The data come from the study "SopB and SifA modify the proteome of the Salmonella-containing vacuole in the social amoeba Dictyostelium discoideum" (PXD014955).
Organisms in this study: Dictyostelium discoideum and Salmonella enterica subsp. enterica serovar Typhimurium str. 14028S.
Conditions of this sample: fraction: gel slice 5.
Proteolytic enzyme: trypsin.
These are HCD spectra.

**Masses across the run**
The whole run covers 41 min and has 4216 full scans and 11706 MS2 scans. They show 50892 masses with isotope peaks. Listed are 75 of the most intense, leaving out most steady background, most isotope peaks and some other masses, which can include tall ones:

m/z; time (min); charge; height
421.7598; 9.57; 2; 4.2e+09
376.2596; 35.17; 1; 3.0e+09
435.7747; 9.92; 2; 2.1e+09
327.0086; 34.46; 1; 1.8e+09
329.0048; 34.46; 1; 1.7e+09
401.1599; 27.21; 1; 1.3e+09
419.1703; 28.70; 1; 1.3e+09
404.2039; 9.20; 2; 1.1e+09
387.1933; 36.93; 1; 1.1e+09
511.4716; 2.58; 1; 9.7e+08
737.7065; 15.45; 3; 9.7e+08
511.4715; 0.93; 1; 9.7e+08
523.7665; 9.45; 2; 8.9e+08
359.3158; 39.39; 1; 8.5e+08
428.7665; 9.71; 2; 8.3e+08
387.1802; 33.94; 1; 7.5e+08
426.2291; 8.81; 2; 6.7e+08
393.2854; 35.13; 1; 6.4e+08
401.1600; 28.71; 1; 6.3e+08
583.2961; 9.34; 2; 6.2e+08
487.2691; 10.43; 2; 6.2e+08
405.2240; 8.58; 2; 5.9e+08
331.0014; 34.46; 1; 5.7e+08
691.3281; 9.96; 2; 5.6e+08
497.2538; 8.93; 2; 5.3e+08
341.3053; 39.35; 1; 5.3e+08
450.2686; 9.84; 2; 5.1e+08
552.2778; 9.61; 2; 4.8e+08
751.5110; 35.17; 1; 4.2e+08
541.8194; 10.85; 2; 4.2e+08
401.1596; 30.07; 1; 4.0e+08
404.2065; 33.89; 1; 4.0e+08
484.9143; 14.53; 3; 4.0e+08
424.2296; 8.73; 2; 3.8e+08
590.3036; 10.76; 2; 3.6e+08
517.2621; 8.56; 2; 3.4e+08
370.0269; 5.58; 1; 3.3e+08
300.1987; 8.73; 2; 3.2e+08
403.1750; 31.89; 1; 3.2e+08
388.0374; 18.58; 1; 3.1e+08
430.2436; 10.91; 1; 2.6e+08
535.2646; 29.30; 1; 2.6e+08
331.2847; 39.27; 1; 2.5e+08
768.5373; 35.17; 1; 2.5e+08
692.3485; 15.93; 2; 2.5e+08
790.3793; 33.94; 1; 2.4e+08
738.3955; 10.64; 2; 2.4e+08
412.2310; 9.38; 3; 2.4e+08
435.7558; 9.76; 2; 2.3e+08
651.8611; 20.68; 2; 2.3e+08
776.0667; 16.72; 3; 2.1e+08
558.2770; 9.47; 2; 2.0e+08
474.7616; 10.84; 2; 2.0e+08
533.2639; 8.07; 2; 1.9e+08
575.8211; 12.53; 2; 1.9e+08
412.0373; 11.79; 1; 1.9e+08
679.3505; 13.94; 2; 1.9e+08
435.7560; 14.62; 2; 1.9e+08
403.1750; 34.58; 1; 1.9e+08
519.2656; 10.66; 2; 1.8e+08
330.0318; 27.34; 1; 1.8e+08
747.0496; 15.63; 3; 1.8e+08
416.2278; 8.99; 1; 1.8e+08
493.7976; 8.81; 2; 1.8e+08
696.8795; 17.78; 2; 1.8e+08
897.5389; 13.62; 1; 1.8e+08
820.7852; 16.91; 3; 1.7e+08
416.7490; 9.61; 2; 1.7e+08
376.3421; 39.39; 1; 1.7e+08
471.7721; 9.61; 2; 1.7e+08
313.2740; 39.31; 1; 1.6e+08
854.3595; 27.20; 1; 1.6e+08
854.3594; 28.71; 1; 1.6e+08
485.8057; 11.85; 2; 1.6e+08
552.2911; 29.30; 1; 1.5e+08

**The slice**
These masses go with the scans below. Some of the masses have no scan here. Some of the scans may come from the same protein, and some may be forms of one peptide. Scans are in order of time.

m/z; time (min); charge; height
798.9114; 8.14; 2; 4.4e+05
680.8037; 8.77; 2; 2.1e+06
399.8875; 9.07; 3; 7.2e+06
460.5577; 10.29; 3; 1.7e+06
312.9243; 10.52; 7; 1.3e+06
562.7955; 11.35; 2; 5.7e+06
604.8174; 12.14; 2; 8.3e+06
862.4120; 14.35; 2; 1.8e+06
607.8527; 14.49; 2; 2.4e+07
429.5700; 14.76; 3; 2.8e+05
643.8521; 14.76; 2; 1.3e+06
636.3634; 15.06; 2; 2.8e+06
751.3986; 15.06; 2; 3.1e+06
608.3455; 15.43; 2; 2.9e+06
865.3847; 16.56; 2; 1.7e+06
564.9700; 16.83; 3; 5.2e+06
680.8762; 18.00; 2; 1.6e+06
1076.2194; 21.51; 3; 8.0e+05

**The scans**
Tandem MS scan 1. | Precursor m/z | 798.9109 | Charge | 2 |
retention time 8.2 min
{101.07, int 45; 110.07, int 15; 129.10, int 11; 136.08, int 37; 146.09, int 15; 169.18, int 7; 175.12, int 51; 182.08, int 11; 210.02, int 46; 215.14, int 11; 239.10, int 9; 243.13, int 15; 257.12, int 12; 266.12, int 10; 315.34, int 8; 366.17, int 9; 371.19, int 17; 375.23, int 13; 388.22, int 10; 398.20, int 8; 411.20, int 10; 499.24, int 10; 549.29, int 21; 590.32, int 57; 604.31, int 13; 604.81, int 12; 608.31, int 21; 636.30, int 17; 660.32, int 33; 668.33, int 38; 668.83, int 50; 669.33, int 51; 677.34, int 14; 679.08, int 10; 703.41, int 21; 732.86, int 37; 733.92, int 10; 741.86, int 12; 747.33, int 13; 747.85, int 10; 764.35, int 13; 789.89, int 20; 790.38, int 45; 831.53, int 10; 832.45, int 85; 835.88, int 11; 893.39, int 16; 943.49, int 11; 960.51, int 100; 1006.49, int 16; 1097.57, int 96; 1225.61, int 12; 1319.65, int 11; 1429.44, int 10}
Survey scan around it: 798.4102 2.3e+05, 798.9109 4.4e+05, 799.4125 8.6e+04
Match: LEQQHQEISQSIR at M+1
Confidence: near certain, 99%
Protein: SH3 domain-containing protein (DDB_G0271812, Q55AN3)
Peak identities: Q immonium = 101.07; H immonium = 110.07; y(1) = 175.12; a(2) = 215.14; b(2) = 243.13; int QQ = 257.12; int QH = 266.12; b(3) = 371.19; y(3) = 375.23; b(4) = 499.24; y(9)^2 = 549.29; y(5) = 590.32; y(10)-H2O^2 = 604.31; y(10)-NH3^2 = 604.81; a(5) = 608.31; b(5) = 636.30; y(11)-H2O^2 = 668.33; y(11)-NH3^2 = 668.83; y(11)-NH3^2+i = 669.33; y(11)^2 = 677.34; y(6) = 703.41; y(12)-H2O^2 = 732.86; y(12)^2 = 741.86; b(6)-NH3 = 747.33; b(6) = 764.35; parent-NH3^2 = 789.89; y(7) = 832.45; b(7) = 893.39; y(8)-NH3 = 943.49; y(8) = 960.51; b(8) = 1006.49; y(9) = 1097.57; y(10) = 1225.61

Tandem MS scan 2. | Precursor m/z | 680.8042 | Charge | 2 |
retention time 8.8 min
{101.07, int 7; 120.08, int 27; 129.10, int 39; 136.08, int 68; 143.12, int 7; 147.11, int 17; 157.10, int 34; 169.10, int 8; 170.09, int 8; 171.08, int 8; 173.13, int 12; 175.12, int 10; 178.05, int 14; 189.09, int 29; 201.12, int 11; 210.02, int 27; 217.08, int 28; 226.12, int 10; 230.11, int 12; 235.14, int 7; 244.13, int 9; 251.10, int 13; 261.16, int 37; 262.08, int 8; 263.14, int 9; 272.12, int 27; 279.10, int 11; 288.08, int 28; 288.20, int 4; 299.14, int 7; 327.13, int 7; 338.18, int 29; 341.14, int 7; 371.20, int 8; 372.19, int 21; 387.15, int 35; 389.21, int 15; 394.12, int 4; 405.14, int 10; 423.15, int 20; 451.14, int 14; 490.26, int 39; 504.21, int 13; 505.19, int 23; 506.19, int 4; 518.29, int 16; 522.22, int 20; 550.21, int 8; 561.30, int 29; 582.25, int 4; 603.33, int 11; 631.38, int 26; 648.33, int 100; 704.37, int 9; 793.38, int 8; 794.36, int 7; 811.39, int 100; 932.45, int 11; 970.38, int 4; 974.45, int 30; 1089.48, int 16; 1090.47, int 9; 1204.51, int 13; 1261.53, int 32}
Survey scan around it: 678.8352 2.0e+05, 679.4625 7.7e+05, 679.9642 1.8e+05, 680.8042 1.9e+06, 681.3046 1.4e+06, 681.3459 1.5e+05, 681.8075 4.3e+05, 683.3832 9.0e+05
Match: VGDDYYSATQNK
Confidence: near certain, 99%
Protein: Flagellin (fliC, P06179, Salmonella typhimurium)
Peak identities: Q immonium = 101.07; a(2) = 129.10; Y immonium = 136.08; y(1) = 147.11; b(2) = 157.10; int TQ = 230.11; a(3) = 244.13; int YS = 251.10; y(2) = 261.16; b(3) = 272.12; int DY = 279.10; int GDD = 288.08; int YY-CO = 299.14; int YY = 327.13; y(3)-H2O = 371.20; y(3)-NH3 = 372.19; b(4) = 387.15; y(3) = 389.21; int DDY = 394.12; int GDDY = 451.14; y(4) = 490.26; a(5) = 522.22; b(5) = 550.21; y(5) = 561.30; y(6) = 648.33; y(7)-H2O = 793.38; y(7)-NH3 = 794.36; y(7) = 811.39; y(8) = 974.45; y(9) = 1089.48; y(10) = 1204.51; y(11) = 1261.53

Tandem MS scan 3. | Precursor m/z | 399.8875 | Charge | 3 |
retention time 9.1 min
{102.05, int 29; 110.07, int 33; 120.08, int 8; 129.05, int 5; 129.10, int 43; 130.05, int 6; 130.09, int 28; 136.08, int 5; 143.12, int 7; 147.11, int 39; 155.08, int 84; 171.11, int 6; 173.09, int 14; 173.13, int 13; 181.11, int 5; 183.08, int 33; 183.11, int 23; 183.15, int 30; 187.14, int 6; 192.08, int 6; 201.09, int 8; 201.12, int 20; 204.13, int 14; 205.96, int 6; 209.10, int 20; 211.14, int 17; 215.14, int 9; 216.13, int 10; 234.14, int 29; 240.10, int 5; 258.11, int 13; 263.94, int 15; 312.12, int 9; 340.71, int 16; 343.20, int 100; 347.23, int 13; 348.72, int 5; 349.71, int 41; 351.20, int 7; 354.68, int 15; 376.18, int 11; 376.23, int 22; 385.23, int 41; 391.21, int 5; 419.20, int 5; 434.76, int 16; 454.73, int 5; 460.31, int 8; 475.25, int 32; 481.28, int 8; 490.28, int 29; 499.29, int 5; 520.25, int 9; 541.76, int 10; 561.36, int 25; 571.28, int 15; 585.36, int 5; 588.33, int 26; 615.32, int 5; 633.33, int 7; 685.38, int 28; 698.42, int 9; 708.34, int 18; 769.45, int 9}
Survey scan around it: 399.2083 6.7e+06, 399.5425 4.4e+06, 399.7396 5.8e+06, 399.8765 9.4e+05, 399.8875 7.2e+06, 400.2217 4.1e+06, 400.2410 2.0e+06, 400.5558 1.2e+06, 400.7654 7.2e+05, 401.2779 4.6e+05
Match: EAEVAHTLLSK
Confidence: near certain, 99%
Protein: SH3 domain-containing protein (DDB_G0271812, Q55AN3)
Peak identities: a(1) = 102.05; H immonium = 110.07; y(1)-H2O = 129.10; y(1)-NH3 = 130.09; int VA-CO = 143.12; y(1) = 147.11; int VA = 171.11; a(2) = 173.09; int LS-CO = 173.13; int AH-CO = 181.11; b(2)-H2O = 183.08; int LS-H2O = 183.11; int TL-CO = 187.14; b(2) = 201.09; int LS = 201.12; int AH = 209.10; int TL = 215.14; y(2)-H2O = 216.13; y(2) = 234.14; b(3)-H2O = 312.12; y(6)-H2O^2 = 340.71; y(3) = 347.23; y(6)^2 = 349.71; y(7)-H2O^2 = 376.23; y(7)^2 = 385.23; y(8)^2 = 434.76; y(4) = 460.31; y(9)-H2O^2 = 490.28; y(9)^2 = 499.29; y(5) = 561.36; y(6) = 698.42; y(7) = 769.45

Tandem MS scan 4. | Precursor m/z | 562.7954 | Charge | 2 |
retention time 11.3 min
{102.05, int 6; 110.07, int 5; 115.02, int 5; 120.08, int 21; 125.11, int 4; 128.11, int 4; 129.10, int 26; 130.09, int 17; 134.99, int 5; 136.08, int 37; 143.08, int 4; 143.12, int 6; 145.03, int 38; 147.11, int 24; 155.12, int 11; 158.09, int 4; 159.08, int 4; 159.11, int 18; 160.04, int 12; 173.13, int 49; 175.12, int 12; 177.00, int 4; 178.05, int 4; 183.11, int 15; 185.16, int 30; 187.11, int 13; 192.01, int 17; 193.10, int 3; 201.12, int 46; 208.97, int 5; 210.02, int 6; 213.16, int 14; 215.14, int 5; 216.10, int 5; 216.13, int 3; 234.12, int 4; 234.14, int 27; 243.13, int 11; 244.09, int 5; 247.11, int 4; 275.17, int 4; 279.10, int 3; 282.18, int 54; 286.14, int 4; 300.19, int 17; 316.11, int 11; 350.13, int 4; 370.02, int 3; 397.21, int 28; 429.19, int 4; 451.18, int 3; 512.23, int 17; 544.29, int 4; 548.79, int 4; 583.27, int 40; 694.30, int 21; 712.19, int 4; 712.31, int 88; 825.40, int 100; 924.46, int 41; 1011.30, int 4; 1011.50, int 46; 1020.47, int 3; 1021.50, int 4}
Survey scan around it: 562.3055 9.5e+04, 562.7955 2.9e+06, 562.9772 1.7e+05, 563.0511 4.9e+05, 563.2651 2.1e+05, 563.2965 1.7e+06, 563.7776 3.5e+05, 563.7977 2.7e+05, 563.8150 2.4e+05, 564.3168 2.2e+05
Match: LSVLEADYSK
Confidence: near certain, 99%
Protein: SH3 domain-containing protein (DDB_G0271812, Q55AN3)
Peak identities: E immonium = 102.05; y(1)-H2O = 129.10; y(1)-NH3 = 130.09; Y immonium = 136.08; y(1) = 147.11; int SV-CO = 159.11; a(2) = 173.13; b(2)-H2O = 183.11; int VL-CO = 185.16; int SV = 187.11; b(2) = 201.12; int VL = 213.16; int LE-CO = 215.14; y(2)-H2O = 216.13; y(2) = 234.14; int LE = 243.13; int DY = 279.10; b(3)-H2O = 282.18; b(3) = 300.19; int EAD = 316.11; int ADY = 350.13; y(3) = 397.21; y(4) = 512.23; y(5) = 583.27; y(6)-H2O = 694.30; y(6) = 712.31; y(7) = 825.40; y(8) = 924.46; y(9) = 1011.50

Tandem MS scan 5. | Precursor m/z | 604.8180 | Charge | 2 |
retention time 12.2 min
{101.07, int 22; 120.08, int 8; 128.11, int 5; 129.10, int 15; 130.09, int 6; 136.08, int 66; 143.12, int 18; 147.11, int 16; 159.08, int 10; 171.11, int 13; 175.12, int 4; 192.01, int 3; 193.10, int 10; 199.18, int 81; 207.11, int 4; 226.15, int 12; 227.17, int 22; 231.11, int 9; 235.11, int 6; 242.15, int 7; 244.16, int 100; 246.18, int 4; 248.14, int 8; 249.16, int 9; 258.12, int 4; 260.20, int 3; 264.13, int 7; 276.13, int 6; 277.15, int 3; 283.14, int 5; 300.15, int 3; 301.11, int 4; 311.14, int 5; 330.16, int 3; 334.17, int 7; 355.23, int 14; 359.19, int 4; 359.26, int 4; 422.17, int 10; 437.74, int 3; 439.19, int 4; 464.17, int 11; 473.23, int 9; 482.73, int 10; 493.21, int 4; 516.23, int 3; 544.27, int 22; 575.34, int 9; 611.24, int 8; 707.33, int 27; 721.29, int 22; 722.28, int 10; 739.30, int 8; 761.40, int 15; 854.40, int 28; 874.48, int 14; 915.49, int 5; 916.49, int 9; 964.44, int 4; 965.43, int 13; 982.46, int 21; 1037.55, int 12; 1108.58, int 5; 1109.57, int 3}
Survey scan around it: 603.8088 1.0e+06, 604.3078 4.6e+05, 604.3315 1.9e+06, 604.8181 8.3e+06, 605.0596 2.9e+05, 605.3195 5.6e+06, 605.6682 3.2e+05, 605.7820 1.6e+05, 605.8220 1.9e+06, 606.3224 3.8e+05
Match: LIQFYANDPK
Confidence: near certain, 99%
Protein: SH3 domain-containing protein (DDB_G0271812, Q55AN3)
Peak identities: Q immonium = 101.07; F immonium = 120.08; y(1)-H2O = 129.10; y(1)-NH3 = 130.09; Y immonium = 136.08; y(1) = 147.11; a(2) = 199.18; int YA-CO = 207.11; y(2)-H2O = 226.15; b(2) = 227.17; int YA = 235.11; int IQ = 242.15; y(2) = 244.16; int QF-CO = 248.14; int QF = 276.13; int FY-CO = 283.14; int AND = 301.11; int FY = 311.14; b(3) = 355.23; y(3) = 359.19; int QFY = 439.19; int YAND = 464.17; y(4) = 473.23; y(8)-H2O^2 = 482.73; y(5) = 544.27; y(6) = 707.33; y(7) = 854.40; y(8)-H2O = 964.44; y(8)-NH3 = 965.43; y(8) = 982.46

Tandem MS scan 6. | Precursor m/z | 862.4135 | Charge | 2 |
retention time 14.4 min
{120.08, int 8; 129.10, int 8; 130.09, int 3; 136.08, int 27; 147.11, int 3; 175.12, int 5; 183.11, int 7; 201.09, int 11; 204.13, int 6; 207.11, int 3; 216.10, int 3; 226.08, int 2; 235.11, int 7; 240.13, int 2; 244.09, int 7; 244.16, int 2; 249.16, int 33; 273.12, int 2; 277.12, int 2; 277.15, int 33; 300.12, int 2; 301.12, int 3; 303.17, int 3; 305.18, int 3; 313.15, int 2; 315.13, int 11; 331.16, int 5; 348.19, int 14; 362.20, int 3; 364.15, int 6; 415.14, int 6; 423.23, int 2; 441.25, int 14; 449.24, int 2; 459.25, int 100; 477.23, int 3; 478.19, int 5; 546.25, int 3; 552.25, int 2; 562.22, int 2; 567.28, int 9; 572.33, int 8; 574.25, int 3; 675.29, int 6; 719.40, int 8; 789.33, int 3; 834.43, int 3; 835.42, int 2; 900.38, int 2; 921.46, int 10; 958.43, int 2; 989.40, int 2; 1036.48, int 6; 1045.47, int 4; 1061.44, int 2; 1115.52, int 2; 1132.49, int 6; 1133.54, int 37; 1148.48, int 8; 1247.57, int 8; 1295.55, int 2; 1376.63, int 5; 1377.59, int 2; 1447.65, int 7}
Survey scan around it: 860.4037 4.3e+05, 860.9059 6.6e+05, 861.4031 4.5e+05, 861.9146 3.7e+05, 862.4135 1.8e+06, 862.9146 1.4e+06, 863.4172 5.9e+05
Match: IYAENPDSDFLPGTGK
Confidence: near certain, 99%
Protein: Methylcrotonoyl-CoA carboxylase subunit alpha, mitochondrial (mccA, Q54KE6)
Peak identities: F immonium = 120.08; y(1)-H2O = 129.10; y(1)-NH3 = 130.09; Y immonium = 136.08; y(1) = 147.11; int AE = 201.09; y(2) = 204.13; int YA-CO = 207.11; int GTG = 216.10; int EN-H2O = 226.08; int YA = 235.11; int EN = 244.09; a(2) = 249.16; b(2) = 277.15; int PDS = 300.12; y(3) = 305.18; int PGTG = 313.15; int AEN = 315.13; b(3) = 348.19; y(4) = 362.20; int YAE = 364.15; int PDSD = 415.14; y(5)-H2O = 441.25; a(4) = 449.24; y(5) = 459.25; b(4) = 477.23; int YAEN = 478.19; y(11)^2 = 567.28; y(6) = 572.33; b(5)-NH3 = 574.25; y(7) = 719.40; y(8) = 834.43; y(9) = 921.46; y(10) = 1036.48; y(11)-H2O = 1115.52; y(11) = 1133.54; y(12) = 1247.57; y(13) = 1376.63; y(14) = 1447.65

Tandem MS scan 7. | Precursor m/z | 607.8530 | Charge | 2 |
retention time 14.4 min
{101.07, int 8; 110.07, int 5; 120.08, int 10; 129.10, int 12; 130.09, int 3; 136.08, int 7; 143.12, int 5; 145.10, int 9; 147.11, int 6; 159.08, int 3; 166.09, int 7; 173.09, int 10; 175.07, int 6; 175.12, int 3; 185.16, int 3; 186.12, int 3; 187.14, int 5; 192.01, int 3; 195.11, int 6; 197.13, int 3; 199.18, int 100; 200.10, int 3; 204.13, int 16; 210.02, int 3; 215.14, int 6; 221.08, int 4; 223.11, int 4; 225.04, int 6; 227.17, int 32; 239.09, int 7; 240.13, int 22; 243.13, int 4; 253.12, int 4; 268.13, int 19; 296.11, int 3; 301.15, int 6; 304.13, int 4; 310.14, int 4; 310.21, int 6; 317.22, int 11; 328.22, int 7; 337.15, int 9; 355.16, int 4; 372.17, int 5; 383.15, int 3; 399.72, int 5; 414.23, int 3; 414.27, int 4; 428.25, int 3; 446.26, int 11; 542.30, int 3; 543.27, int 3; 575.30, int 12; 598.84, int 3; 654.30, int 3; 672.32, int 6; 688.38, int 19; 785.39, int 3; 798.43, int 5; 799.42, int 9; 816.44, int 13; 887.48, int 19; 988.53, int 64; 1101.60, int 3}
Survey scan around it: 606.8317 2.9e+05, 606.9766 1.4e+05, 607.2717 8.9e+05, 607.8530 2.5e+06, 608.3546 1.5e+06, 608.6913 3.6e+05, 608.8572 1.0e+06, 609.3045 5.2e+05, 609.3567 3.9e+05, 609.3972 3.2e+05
Match: LITAQLEELGK
Confidence: near certain, 99%
Protein: SH3 domain-containing protein (DDB_G0271812, Q55AN3)
Peak identities: Q immonium = 101.07; y(1)-H2O = 129.10; y(1)-NH3 = 130.09; int TA-CO = 145.10; y(1) = 147.11; int TA = 173.09; y(2)-H2O = 186.12; int IT-CO = 187.14; int IT-H2O = 197.13; a(2) = 199.18; int AQ = 200.10; y(2) = 204.13; int IT = 215.14; b(2) = 227.17; int LE = 243.13; int TAQ = 301.15; b(3)-H2O = 310.21; y(3) = 317.22; b(3) = 328.22; int LEE = 372.17; y(7)-H2O^2 = 399.72; y(4)-H2O = 428.25; y(4) = 446.26; y(10)-H2O^2 = 542.30; y(5) = 575.30; parent-H2O^2 = 598.84; y(6) = 688.38; y(7)-H2O = 798.43; y(7)-NH3 = 799.42; y(7) = 816.44; y(8) = 887.48; y(9) = 988.53

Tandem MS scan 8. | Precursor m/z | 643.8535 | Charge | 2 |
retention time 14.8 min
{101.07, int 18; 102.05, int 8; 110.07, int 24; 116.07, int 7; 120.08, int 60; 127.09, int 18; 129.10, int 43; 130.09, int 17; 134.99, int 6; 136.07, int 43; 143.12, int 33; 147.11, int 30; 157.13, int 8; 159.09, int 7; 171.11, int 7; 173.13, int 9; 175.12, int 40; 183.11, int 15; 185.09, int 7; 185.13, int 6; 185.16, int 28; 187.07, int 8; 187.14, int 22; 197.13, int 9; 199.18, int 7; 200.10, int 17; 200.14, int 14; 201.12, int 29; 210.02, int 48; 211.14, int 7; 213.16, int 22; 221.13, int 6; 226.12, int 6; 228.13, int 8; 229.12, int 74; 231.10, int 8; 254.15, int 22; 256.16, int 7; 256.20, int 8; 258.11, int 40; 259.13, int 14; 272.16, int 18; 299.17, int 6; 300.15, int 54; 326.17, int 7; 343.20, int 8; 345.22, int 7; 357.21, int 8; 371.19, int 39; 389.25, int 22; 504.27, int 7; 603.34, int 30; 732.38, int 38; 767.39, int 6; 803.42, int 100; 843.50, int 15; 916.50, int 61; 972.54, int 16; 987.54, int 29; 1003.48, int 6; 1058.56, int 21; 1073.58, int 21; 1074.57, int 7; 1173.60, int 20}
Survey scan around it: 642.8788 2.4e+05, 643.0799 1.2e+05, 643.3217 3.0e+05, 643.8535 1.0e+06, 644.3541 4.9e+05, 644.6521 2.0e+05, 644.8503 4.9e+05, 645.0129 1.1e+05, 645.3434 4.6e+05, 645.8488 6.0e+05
Match: IDAALAQ[+0.9840]VDTLR
Confidence: near certain, 99%
Protein: Flagellin (fliC, P06179, Salmonella typhimurium)
Peak identities: int AL-CO = 157.13; y(1) = 175.12; int AL = 185.13; int DA = 187.07; a(2) = 201.12; b(2) = 229.12; int AAL = 256.16; int DAA = 258.11; a(3) = 272.16; b(3) = 300.15; a(4) = 343.20; b(4) = 371.19; y(3) = 389.25; y(4) = 504.27; y(5) = 603.34; y(6) = 732.38; y(7) = 803.42; y(8) = 916.50; y(9) = 987.54; y(11) = 1173.60

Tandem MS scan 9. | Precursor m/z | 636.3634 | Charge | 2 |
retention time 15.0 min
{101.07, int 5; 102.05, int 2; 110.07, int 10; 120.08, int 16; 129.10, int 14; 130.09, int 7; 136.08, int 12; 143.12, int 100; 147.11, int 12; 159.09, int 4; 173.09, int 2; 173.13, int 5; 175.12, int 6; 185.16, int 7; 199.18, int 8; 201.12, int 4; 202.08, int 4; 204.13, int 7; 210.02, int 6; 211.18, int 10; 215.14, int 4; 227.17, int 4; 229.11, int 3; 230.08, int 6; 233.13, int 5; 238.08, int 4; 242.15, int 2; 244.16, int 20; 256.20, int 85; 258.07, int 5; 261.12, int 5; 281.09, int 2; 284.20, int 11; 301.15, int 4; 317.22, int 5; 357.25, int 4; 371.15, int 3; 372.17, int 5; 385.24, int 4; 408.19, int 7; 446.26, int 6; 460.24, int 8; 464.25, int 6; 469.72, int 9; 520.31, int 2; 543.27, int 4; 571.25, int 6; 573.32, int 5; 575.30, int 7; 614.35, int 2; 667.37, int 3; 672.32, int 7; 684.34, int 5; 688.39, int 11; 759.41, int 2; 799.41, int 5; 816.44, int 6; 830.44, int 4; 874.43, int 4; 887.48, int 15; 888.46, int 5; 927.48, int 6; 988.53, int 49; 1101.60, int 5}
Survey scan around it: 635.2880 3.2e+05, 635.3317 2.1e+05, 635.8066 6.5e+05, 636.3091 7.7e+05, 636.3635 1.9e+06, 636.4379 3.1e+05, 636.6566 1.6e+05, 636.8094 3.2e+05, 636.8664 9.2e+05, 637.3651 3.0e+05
Compared with scan 7, the neutral mass is about 57.02 Da heavier. The peaks in common include that scan's y(2), y(3), y(4), y(5), y(6), y(7), y(8) and y(9). Shifted by that mass: that scan's b(2) to 284.20, b(3) to 385.24.
Match: [+57.0215]-LITAQLEELGK
Confidence: very likely, 85%
Protein: SH3 domain-containing protein (DDB_G0271812, Q55AN3)
Peak identities: Q immonium = 101.07; E immonium = 102.05; y(1)-H2O = 129.10; y(1)-NH3 = 130.09; a(1) = 143.12; y(1) = 147.11; int TA = 173.09; y(2) = 204.13; int IT = 215.14; int QL = 242.15; a(2) = 256.20; b(2) = 284.20; int TAQ = 301.15; y(3) = 317.22; a(3) = 357.25; int LEE = 372.17; b(3) = 385.24; y(4) = 446.26; y(5) = 575.30; y(6) = 688.39; y(7)-NH3 = 799.41; y(7) = 816.44; y(8) = 887.48; y(9) = 988.53; y(10) = 1101.60

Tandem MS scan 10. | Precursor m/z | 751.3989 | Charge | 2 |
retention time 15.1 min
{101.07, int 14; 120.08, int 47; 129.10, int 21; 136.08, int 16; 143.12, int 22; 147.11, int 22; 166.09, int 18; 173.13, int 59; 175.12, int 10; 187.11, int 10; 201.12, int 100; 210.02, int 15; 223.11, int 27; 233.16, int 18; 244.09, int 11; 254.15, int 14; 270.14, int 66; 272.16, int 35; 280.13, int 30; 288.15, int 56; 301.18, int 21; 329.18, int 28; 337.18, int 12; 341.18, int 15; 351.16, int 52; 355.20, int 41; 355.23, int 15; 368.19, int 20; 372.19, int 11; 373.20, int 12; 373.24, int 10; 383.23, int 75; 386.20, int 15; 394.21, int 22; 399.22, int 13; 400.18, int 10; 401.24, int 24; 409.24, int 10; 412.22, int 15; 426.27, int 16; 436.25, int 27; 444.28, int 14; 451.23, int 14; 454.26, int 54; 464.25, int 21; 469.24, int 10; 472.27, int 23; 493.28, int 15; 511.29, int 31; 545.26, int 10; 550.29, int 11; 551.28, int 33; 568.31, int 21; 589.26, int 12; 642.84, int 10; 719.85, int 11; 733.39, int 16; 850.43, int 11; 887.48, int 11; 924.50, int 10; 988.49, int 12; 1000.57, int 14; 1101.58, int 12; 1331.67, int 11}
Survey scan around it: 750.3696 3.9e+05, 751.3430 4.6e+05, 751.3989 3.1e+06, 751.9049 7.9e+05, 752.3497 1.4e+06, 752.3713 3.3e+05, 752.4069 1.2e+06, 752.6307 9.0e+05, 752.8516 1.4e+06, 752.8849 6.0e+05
Match: GADGVLGSLVSPM[+15.9949]PGK at M+1
Confidence: long shot, 25%
Protein: Methylcrotonoyl-CoA carboxylase subunit alpha, mitochondrial (mccA, Q54KE6), if the peptide is right
Peak identities: a(2) = 101.07; y(1)-H2O = 129.10; y(1) = 147.11; y(2)-NH3 = 187.11; b(3) = 244.09; y(3) = 301.18; a(5) = 372.19; b(5) = 400.18; y(5) = 545.26; y(6)-CH4SO = 568.31; y(10) = 988.49; y(11) = 1101.58

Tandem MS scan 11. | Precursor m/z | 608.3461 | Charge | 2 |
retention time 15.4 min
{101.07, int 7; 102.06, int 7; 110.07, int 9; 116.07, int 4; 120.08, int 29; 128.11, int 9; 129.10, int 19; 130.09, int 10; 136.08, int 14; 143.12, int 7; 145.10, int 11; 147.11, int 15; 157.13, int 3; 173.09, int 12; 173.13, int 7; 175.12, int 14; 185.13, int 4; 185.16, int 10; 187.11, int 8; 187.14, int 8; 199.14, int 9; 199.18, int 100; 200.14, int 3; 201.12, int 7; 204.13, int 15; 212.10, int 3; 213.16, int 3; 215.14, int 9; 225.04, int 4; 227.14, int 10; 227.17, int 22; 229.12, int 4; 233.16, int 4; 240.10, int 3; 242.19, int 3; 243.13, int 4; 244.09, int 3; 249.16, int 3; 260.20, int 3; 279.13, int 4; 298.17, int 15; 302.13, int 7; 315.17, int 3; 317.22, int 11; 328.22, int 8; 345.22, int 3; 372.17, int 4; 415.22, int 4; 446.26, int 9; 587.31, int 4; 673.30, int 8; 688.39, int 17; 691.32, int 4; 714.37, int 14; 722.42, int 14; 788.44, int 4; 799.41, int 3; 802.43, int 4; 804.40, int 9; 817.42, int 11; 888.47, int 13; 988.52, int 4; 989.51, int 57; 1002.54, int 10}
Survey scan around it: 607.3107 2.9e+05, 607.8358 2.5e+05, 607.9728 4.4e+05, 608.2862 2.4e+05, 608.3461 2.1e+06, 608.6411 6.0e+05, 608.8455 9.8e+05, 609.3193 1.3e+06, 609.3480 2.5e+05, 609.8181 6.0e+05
Against scan 7, the neutral mass is about 0.99 Da heavier. Shared peaks include that scan's b(2), b(3), y(1), y(2), y(3), y(4) and y(6). Moved by the same mass: scan 7's y(7) to 817.42, y(8) to 888.47, y(9) to 989.51.
Match: LITAQ[+0.9840]LEELGK
Confidence: near certain, 99%
Protein: SH3 domain-containing protein (DDB_G0271812, Q55AN3)
Peak identities: E immonium = 102.06; y(1)-H2O = 129.10; y(1)-NH3 = 130.09; int TA-CO = 145.10; y(1) = 147.11; int TA = 173.09; y(2)-NH3 = 187.11; int IT-CO = 187.14; a(2) = 199.18; y(2) = 204.13; int IT = 215.14; b(2) = 227.17; int Q[+0.9840]L = 243.13; int TAQ[+0.9840] = 302.13; y(3) = 317.22; b(3) = 328.22; int Q[+0.9840]LE = 372.17; int ITAQ[+0.9840] = 415.22; y(4) = 446.26; y(6) = 688.39; y(7) = 817.42; y(8) = 888.47; y(9) = 989.51

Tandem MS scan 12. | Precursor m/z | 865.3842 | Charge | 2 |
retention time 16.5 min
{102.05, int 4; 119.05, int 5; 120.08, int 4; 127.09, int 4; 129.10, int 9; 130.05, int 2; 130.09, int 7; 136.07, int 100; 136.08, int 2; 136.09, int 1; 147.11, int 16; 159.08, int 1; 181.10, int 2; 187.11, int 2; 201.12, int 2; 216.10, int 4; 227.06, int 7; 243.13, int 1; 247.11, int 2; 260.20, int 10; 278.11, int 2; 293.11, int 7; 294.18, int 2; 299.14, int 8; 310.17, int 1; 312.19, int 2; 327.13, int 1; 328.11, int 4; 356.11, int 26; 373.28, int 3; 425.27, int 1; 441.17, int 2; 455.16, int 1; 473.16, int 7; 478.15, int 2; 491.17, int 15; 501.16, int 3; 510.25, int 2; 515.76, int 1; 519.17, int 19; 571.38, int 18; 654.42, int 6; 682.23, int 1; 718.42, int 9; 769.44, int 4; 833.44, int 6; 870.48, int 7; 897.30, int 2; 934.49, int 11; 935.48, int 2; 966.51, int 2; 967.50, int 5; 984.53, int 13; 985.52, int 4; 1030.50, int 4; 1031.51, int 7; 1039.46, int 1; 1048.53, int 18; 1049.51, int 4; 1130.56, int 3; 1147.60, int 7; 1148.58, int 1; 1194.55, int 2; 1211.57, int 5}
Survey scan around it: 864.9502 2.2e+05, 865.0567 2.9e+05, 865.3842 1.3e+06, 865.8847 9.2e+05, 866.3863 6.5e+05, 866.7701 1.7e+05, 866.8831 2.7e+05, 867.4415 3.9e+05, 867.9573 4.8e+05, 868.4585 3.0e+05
Match: [-17.0265]-QDEYYNTDM[+15.9949]PTLLK
Confidence: near certain, 99%
Protein: SH3 domain-containing protein (DDB_G0271812, Q55AN3)
Peak identities: E immonium = 102.05; y(1)-H2O = 129.10; y(1)-NH3 = 130.09; Y immonium = 136.07; y(1) = 147.11; int NT = 216.10; b(2) = 227.06; y(2) = 260.20; int YN = 278.11; int EY = 293.11; int PTL-H2O = 294.18; int YY-CO = 299.14; int PTL = 312.19; int YY = 327.13; a(3) = 328.11; b(3) = 356.11; y(3) = 373.28; int PTLL = 425.27; int YYN = 441.17; int NTDM[+15.9949] = 478.15; a(4) = 491.17; b(4)-H2O = 501.16; y(9)-H2O^2 = 515.76; b(4) = 519.17; y(5) = 571.38; y(6)-CH4SO = 654.42; b(5) = 682.23; y(6) = 718.42; y(7)-CH4SO = 769.44; y(7) = 833.44; y(8)-CH4SO = 870.48; y(8) = 934.49; y(9)-CH4SO = 984.53; y(9)-NH3 = 1031.51; y(9) = 1048.53; y(10)-CH4SO = 1147.60

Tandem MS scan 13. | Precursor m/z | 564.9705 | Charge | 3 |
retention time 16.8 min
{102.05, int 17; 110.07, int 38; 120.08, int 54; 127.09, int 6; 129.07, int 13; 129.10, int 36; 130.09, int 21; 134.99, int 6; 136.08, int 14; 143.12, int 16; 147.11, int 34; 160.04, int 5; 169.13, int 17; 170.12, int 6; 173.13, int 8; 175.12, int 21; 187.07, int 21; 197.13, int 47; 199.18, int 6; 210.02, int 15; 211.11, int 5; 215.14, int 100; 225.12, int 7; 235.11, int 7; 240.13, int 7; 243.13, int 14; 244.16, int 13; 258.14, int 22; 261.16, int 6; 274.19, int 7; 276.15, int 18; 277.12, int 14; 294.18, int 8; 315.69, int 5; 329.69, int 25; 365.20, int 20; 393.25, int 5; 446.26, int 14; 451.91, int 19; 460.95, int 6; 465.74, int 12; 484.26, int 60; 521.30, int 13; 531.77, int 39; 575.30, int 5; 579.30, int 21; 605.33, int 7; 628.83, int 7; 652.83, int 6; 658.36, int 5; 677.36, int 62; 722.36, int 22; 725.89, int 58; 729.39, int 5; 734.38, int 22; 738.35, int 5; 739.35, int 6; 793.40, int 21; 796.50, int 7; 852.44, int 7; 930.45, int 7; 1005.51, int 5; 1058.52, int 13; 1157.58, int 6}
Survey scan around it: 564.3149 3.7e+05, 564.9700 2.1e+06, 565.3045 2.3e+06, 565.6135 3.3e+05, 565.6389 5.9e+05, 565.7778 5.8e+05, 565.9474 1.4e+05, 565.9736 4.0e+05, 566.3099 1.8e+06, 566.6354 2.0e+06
Match: EIPPVVQHAFEGIEK
Confidence: near certain, 99%
Protein: SH3 domain-containing protein (DDB_G0271812, Q55AN3)
Peak identities: a(1) = 102.05; H immonium = 110.07; F immonium = 120.08; y(1)-H2O = 129.10; y(1)-NH3 = 130.09; y(1) = 147.11; int PV-CO = 169.13; int EG = 187.07; int PV = 197.13; a(2) = 215.14; b(2)-H2O = 225.12; b(2) = 243.13; y(2)-H2O = 258.14; y(2) = 276.15; int FE = 277.12; int PPV = 294.18; int PPVV = 393.25; y(4) = 446.26; y(12)^3 = 451.91; y(8)^2 = 465.74; y(13)^3 = 484.26; int PPVVQ = 521.30; y(5) = 575.30; y(10)^2 = 579.30; y(11)^2 = 628.83; b(12)^2 = 652.83; int PPVVQH = 658.36; y(12)^2 = 677.36; y(6) = 722.36; y(13)^2 = 725.89; y(7) = 793.40; y(8) = 930.45; y(9) = 1058.52; y(10) = 1157.58

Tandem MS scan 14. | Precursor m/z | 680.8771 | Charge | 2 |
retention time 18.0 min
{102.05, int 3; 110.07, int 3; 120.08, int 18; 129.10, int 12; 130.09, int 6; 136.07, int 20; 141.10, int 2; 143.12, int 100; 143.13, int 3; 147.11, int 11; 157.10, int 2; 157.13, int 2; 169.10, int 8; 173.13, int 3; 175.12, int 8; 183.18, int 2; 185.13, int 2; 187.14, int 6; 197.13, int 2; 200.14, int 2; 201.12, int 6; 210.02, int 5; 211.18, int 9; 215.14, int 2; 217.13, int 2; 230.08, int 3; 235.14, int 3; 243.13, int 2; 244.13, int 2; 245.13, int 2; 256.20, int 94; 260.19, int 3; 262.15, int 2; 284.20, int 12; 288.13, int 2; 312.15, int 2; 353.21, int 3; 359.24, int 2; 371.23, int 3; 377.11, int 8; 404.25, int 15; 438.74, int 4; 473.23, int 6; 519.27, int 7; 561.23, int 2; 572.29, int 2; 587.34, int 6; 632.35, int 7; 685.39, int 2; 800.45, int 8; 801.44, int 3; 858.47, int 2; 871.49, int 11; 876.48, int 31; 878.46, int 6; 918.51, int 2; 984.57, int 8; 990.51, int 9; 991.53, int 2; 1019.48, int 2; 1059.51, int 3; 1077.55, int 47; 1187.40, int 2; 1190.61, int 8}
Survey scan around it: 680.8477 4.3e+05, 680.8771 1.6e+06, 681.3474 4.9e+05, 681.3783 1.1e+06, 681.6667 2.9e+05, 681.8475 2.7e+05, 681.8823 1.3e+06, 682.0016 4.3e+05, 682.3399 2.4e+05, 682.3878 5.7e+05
Match: [+57.0215]-LISNPFLDGSLK
Confidence: likely, 70%
Protein: SH3 domain-containing protein (DDB_G0271812, Q55AN3), if the peptide is right
Peak identities: F immonium = 120.08; y(1)-H2O = 129.10; y(1)-NH3 = 130.09; a(1) = 143.12; y(1) = 147.11; int IS-CO = 173.13; int IS = 201.12; int PF-CO = 217.13; int PF = 245.13; a(2) = 256.20; y(2) = 260.19; b(2) = 284.20; b(3)-H2O = 353.21; b(3) = 371.23; y(4) = 404.25; y(8)^2 = 438.74; int PFLD = 473.23; y(5) = 519.27; y(6) = 632.35; y(8)-H2O = 858.47; y(8) = 876.48; y(9) = 990.51; y(10) = 1077.55; y(11) = 1190.61

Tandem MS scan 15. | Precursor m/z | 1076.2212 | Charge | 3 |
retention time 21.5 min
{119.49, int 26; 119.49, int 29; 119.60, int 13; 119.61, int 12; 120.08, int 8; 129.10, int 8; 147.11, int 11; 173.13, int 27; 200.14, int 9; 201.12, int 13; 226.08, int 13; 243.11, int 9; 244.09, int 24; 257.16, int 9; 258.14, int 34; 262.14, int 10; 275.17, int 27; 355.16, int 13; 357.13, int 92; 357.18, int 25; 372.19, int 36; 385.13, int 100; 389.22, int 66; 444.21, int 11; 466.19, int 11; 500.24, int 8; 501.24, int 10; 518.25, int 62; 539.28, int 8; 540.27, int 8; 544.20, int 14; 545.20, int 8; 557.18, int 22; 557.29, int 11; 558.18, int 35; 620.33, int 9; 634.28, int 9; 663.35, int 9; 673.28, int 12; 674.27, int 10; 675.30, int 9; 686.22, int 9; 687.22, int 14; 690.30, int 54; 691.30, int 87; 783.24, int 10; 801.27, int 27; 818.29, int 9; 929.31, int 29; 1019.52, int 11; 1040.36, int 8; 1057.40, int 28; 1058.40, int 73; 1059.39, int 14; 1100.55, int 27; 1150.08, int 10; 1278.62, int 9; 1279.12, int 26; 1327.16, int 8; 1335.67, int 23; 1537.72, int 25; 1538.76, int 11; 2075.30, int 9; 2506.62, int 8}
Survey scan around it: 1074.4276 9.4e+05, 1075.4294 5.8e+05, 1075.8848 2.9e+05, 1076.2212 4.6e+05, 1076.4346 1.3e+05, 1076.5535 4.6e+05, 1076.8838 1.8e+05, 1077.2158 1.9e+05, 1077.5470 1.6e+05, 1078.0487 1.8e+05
Match: ISLNELEQVGNQHLIFSNLNNDLSTGIDK at M+1
Confidence: likely, 65%
Alternatives: ISLNELEQ[+0.9840]VGNQHLIFSNLNNDLSTGIDK [long shot, 25%]
The 1 Da shift has two readings: isotope or deamidation.
Protein: SH3 domain-containing protein (DDB_G0271812, Q55AN3)
Peak identities for the leading candidate: F immonium = 120.08; y(1)-H2O = 129.10; y(1) = 147.11; a(2) = 173.13; b(2) = 201.12; y(5)-H2O^2 = 258.14; y(2) = 262.14; b(5)-H2O = 539.28; b(5)-NH3 = 540.27; b(5) = 557.29; y(6) = 620.33; y(20)^2 = 1100.55; y(21)^2 = 1150.08; y(23)^2 = 1278.62; y(23)^2+i = 1279.12; y(14) = 1537.72

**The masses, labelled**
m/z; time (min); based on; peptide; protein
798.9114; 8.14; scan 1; LEQQHQEISQSIR at M+1; SH3 domain-containing protein (Q55AN3)
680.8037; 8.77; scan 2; VGDDYYSATQNK; fliC
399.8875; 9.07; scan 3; EAEVAHTLLSK; SH3 domain-containing protein (Q55AN3)
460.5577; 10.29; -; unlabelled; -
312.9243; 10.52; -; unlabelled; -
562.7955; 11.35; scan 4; LSVLEADYSK; SH3 domain-containing protein (Q55AN3)
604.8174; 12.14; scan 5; LIQFYANDPK; SH3 domain-containing protein (Q55AN3)
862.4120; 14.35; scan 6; IYAENPDSDFLPGTGK; mccA
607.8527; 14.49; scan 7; LITAQLEELGK; SH3 domain-containing protein (Q55AN3)
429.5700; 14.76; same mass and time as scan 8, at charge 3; IDAALAQ[+0.9840]VDTLR; fliC
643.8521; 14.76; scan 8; IDAALAQ[+0.9840]VDTLR; fliC
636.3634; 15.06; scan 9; [+57.0215]-LITAQLEELGK; SH3 domain-containing protein (Q55AN3)
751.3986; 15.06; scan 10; GADGVLGSLVSPM[+15.9949]PGK at M+1 (only a guess); mccA, if the peptide is right
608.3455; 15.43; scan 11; LITAQ[+0.9840]LEELGK; SH3 domain-containing protein (Q55AN3)
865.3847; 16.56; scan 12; [-17.0265]-QDEYYNTDM[+15.9949]PTLLK; SH3 domain-containing protein (Q55AN3)
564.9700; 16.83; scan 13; EIPPVVQHAFEGIEK; SH3 domain-containing protein (Q55AN3)
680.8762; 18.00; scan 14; [+57.0215]-LISNPFLDGSLK (uncertain); SH3 domain-containing protein (Q55AN3), if the peptide is right
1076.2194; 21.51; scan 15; ISLNELEQVGNQHLIFSNLNNDLSTGIDK at M+1 (uncertain); SH3 domain-containing protein (Q55AN3)

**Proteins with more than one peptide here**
- Scans 1, 3, 4, 5, 7, 9, 11, 12, 13 and 15: 8 peptides of SH3 domain-containing protein (DDB_G0271812, Q55AN3). These scans cover residues 8-17, 47-75, 118-128, 172-185, 211-225, 309-321, 333-342 and 367-377 of its 471 residues. Scan 14 may belong here too.
- Scans 2 and 8: 2 peptides of Flagellin (fliC, P06179, Salmonella typhimurium). These scans cover residues 328-339 and 412-423 of its 495 residues.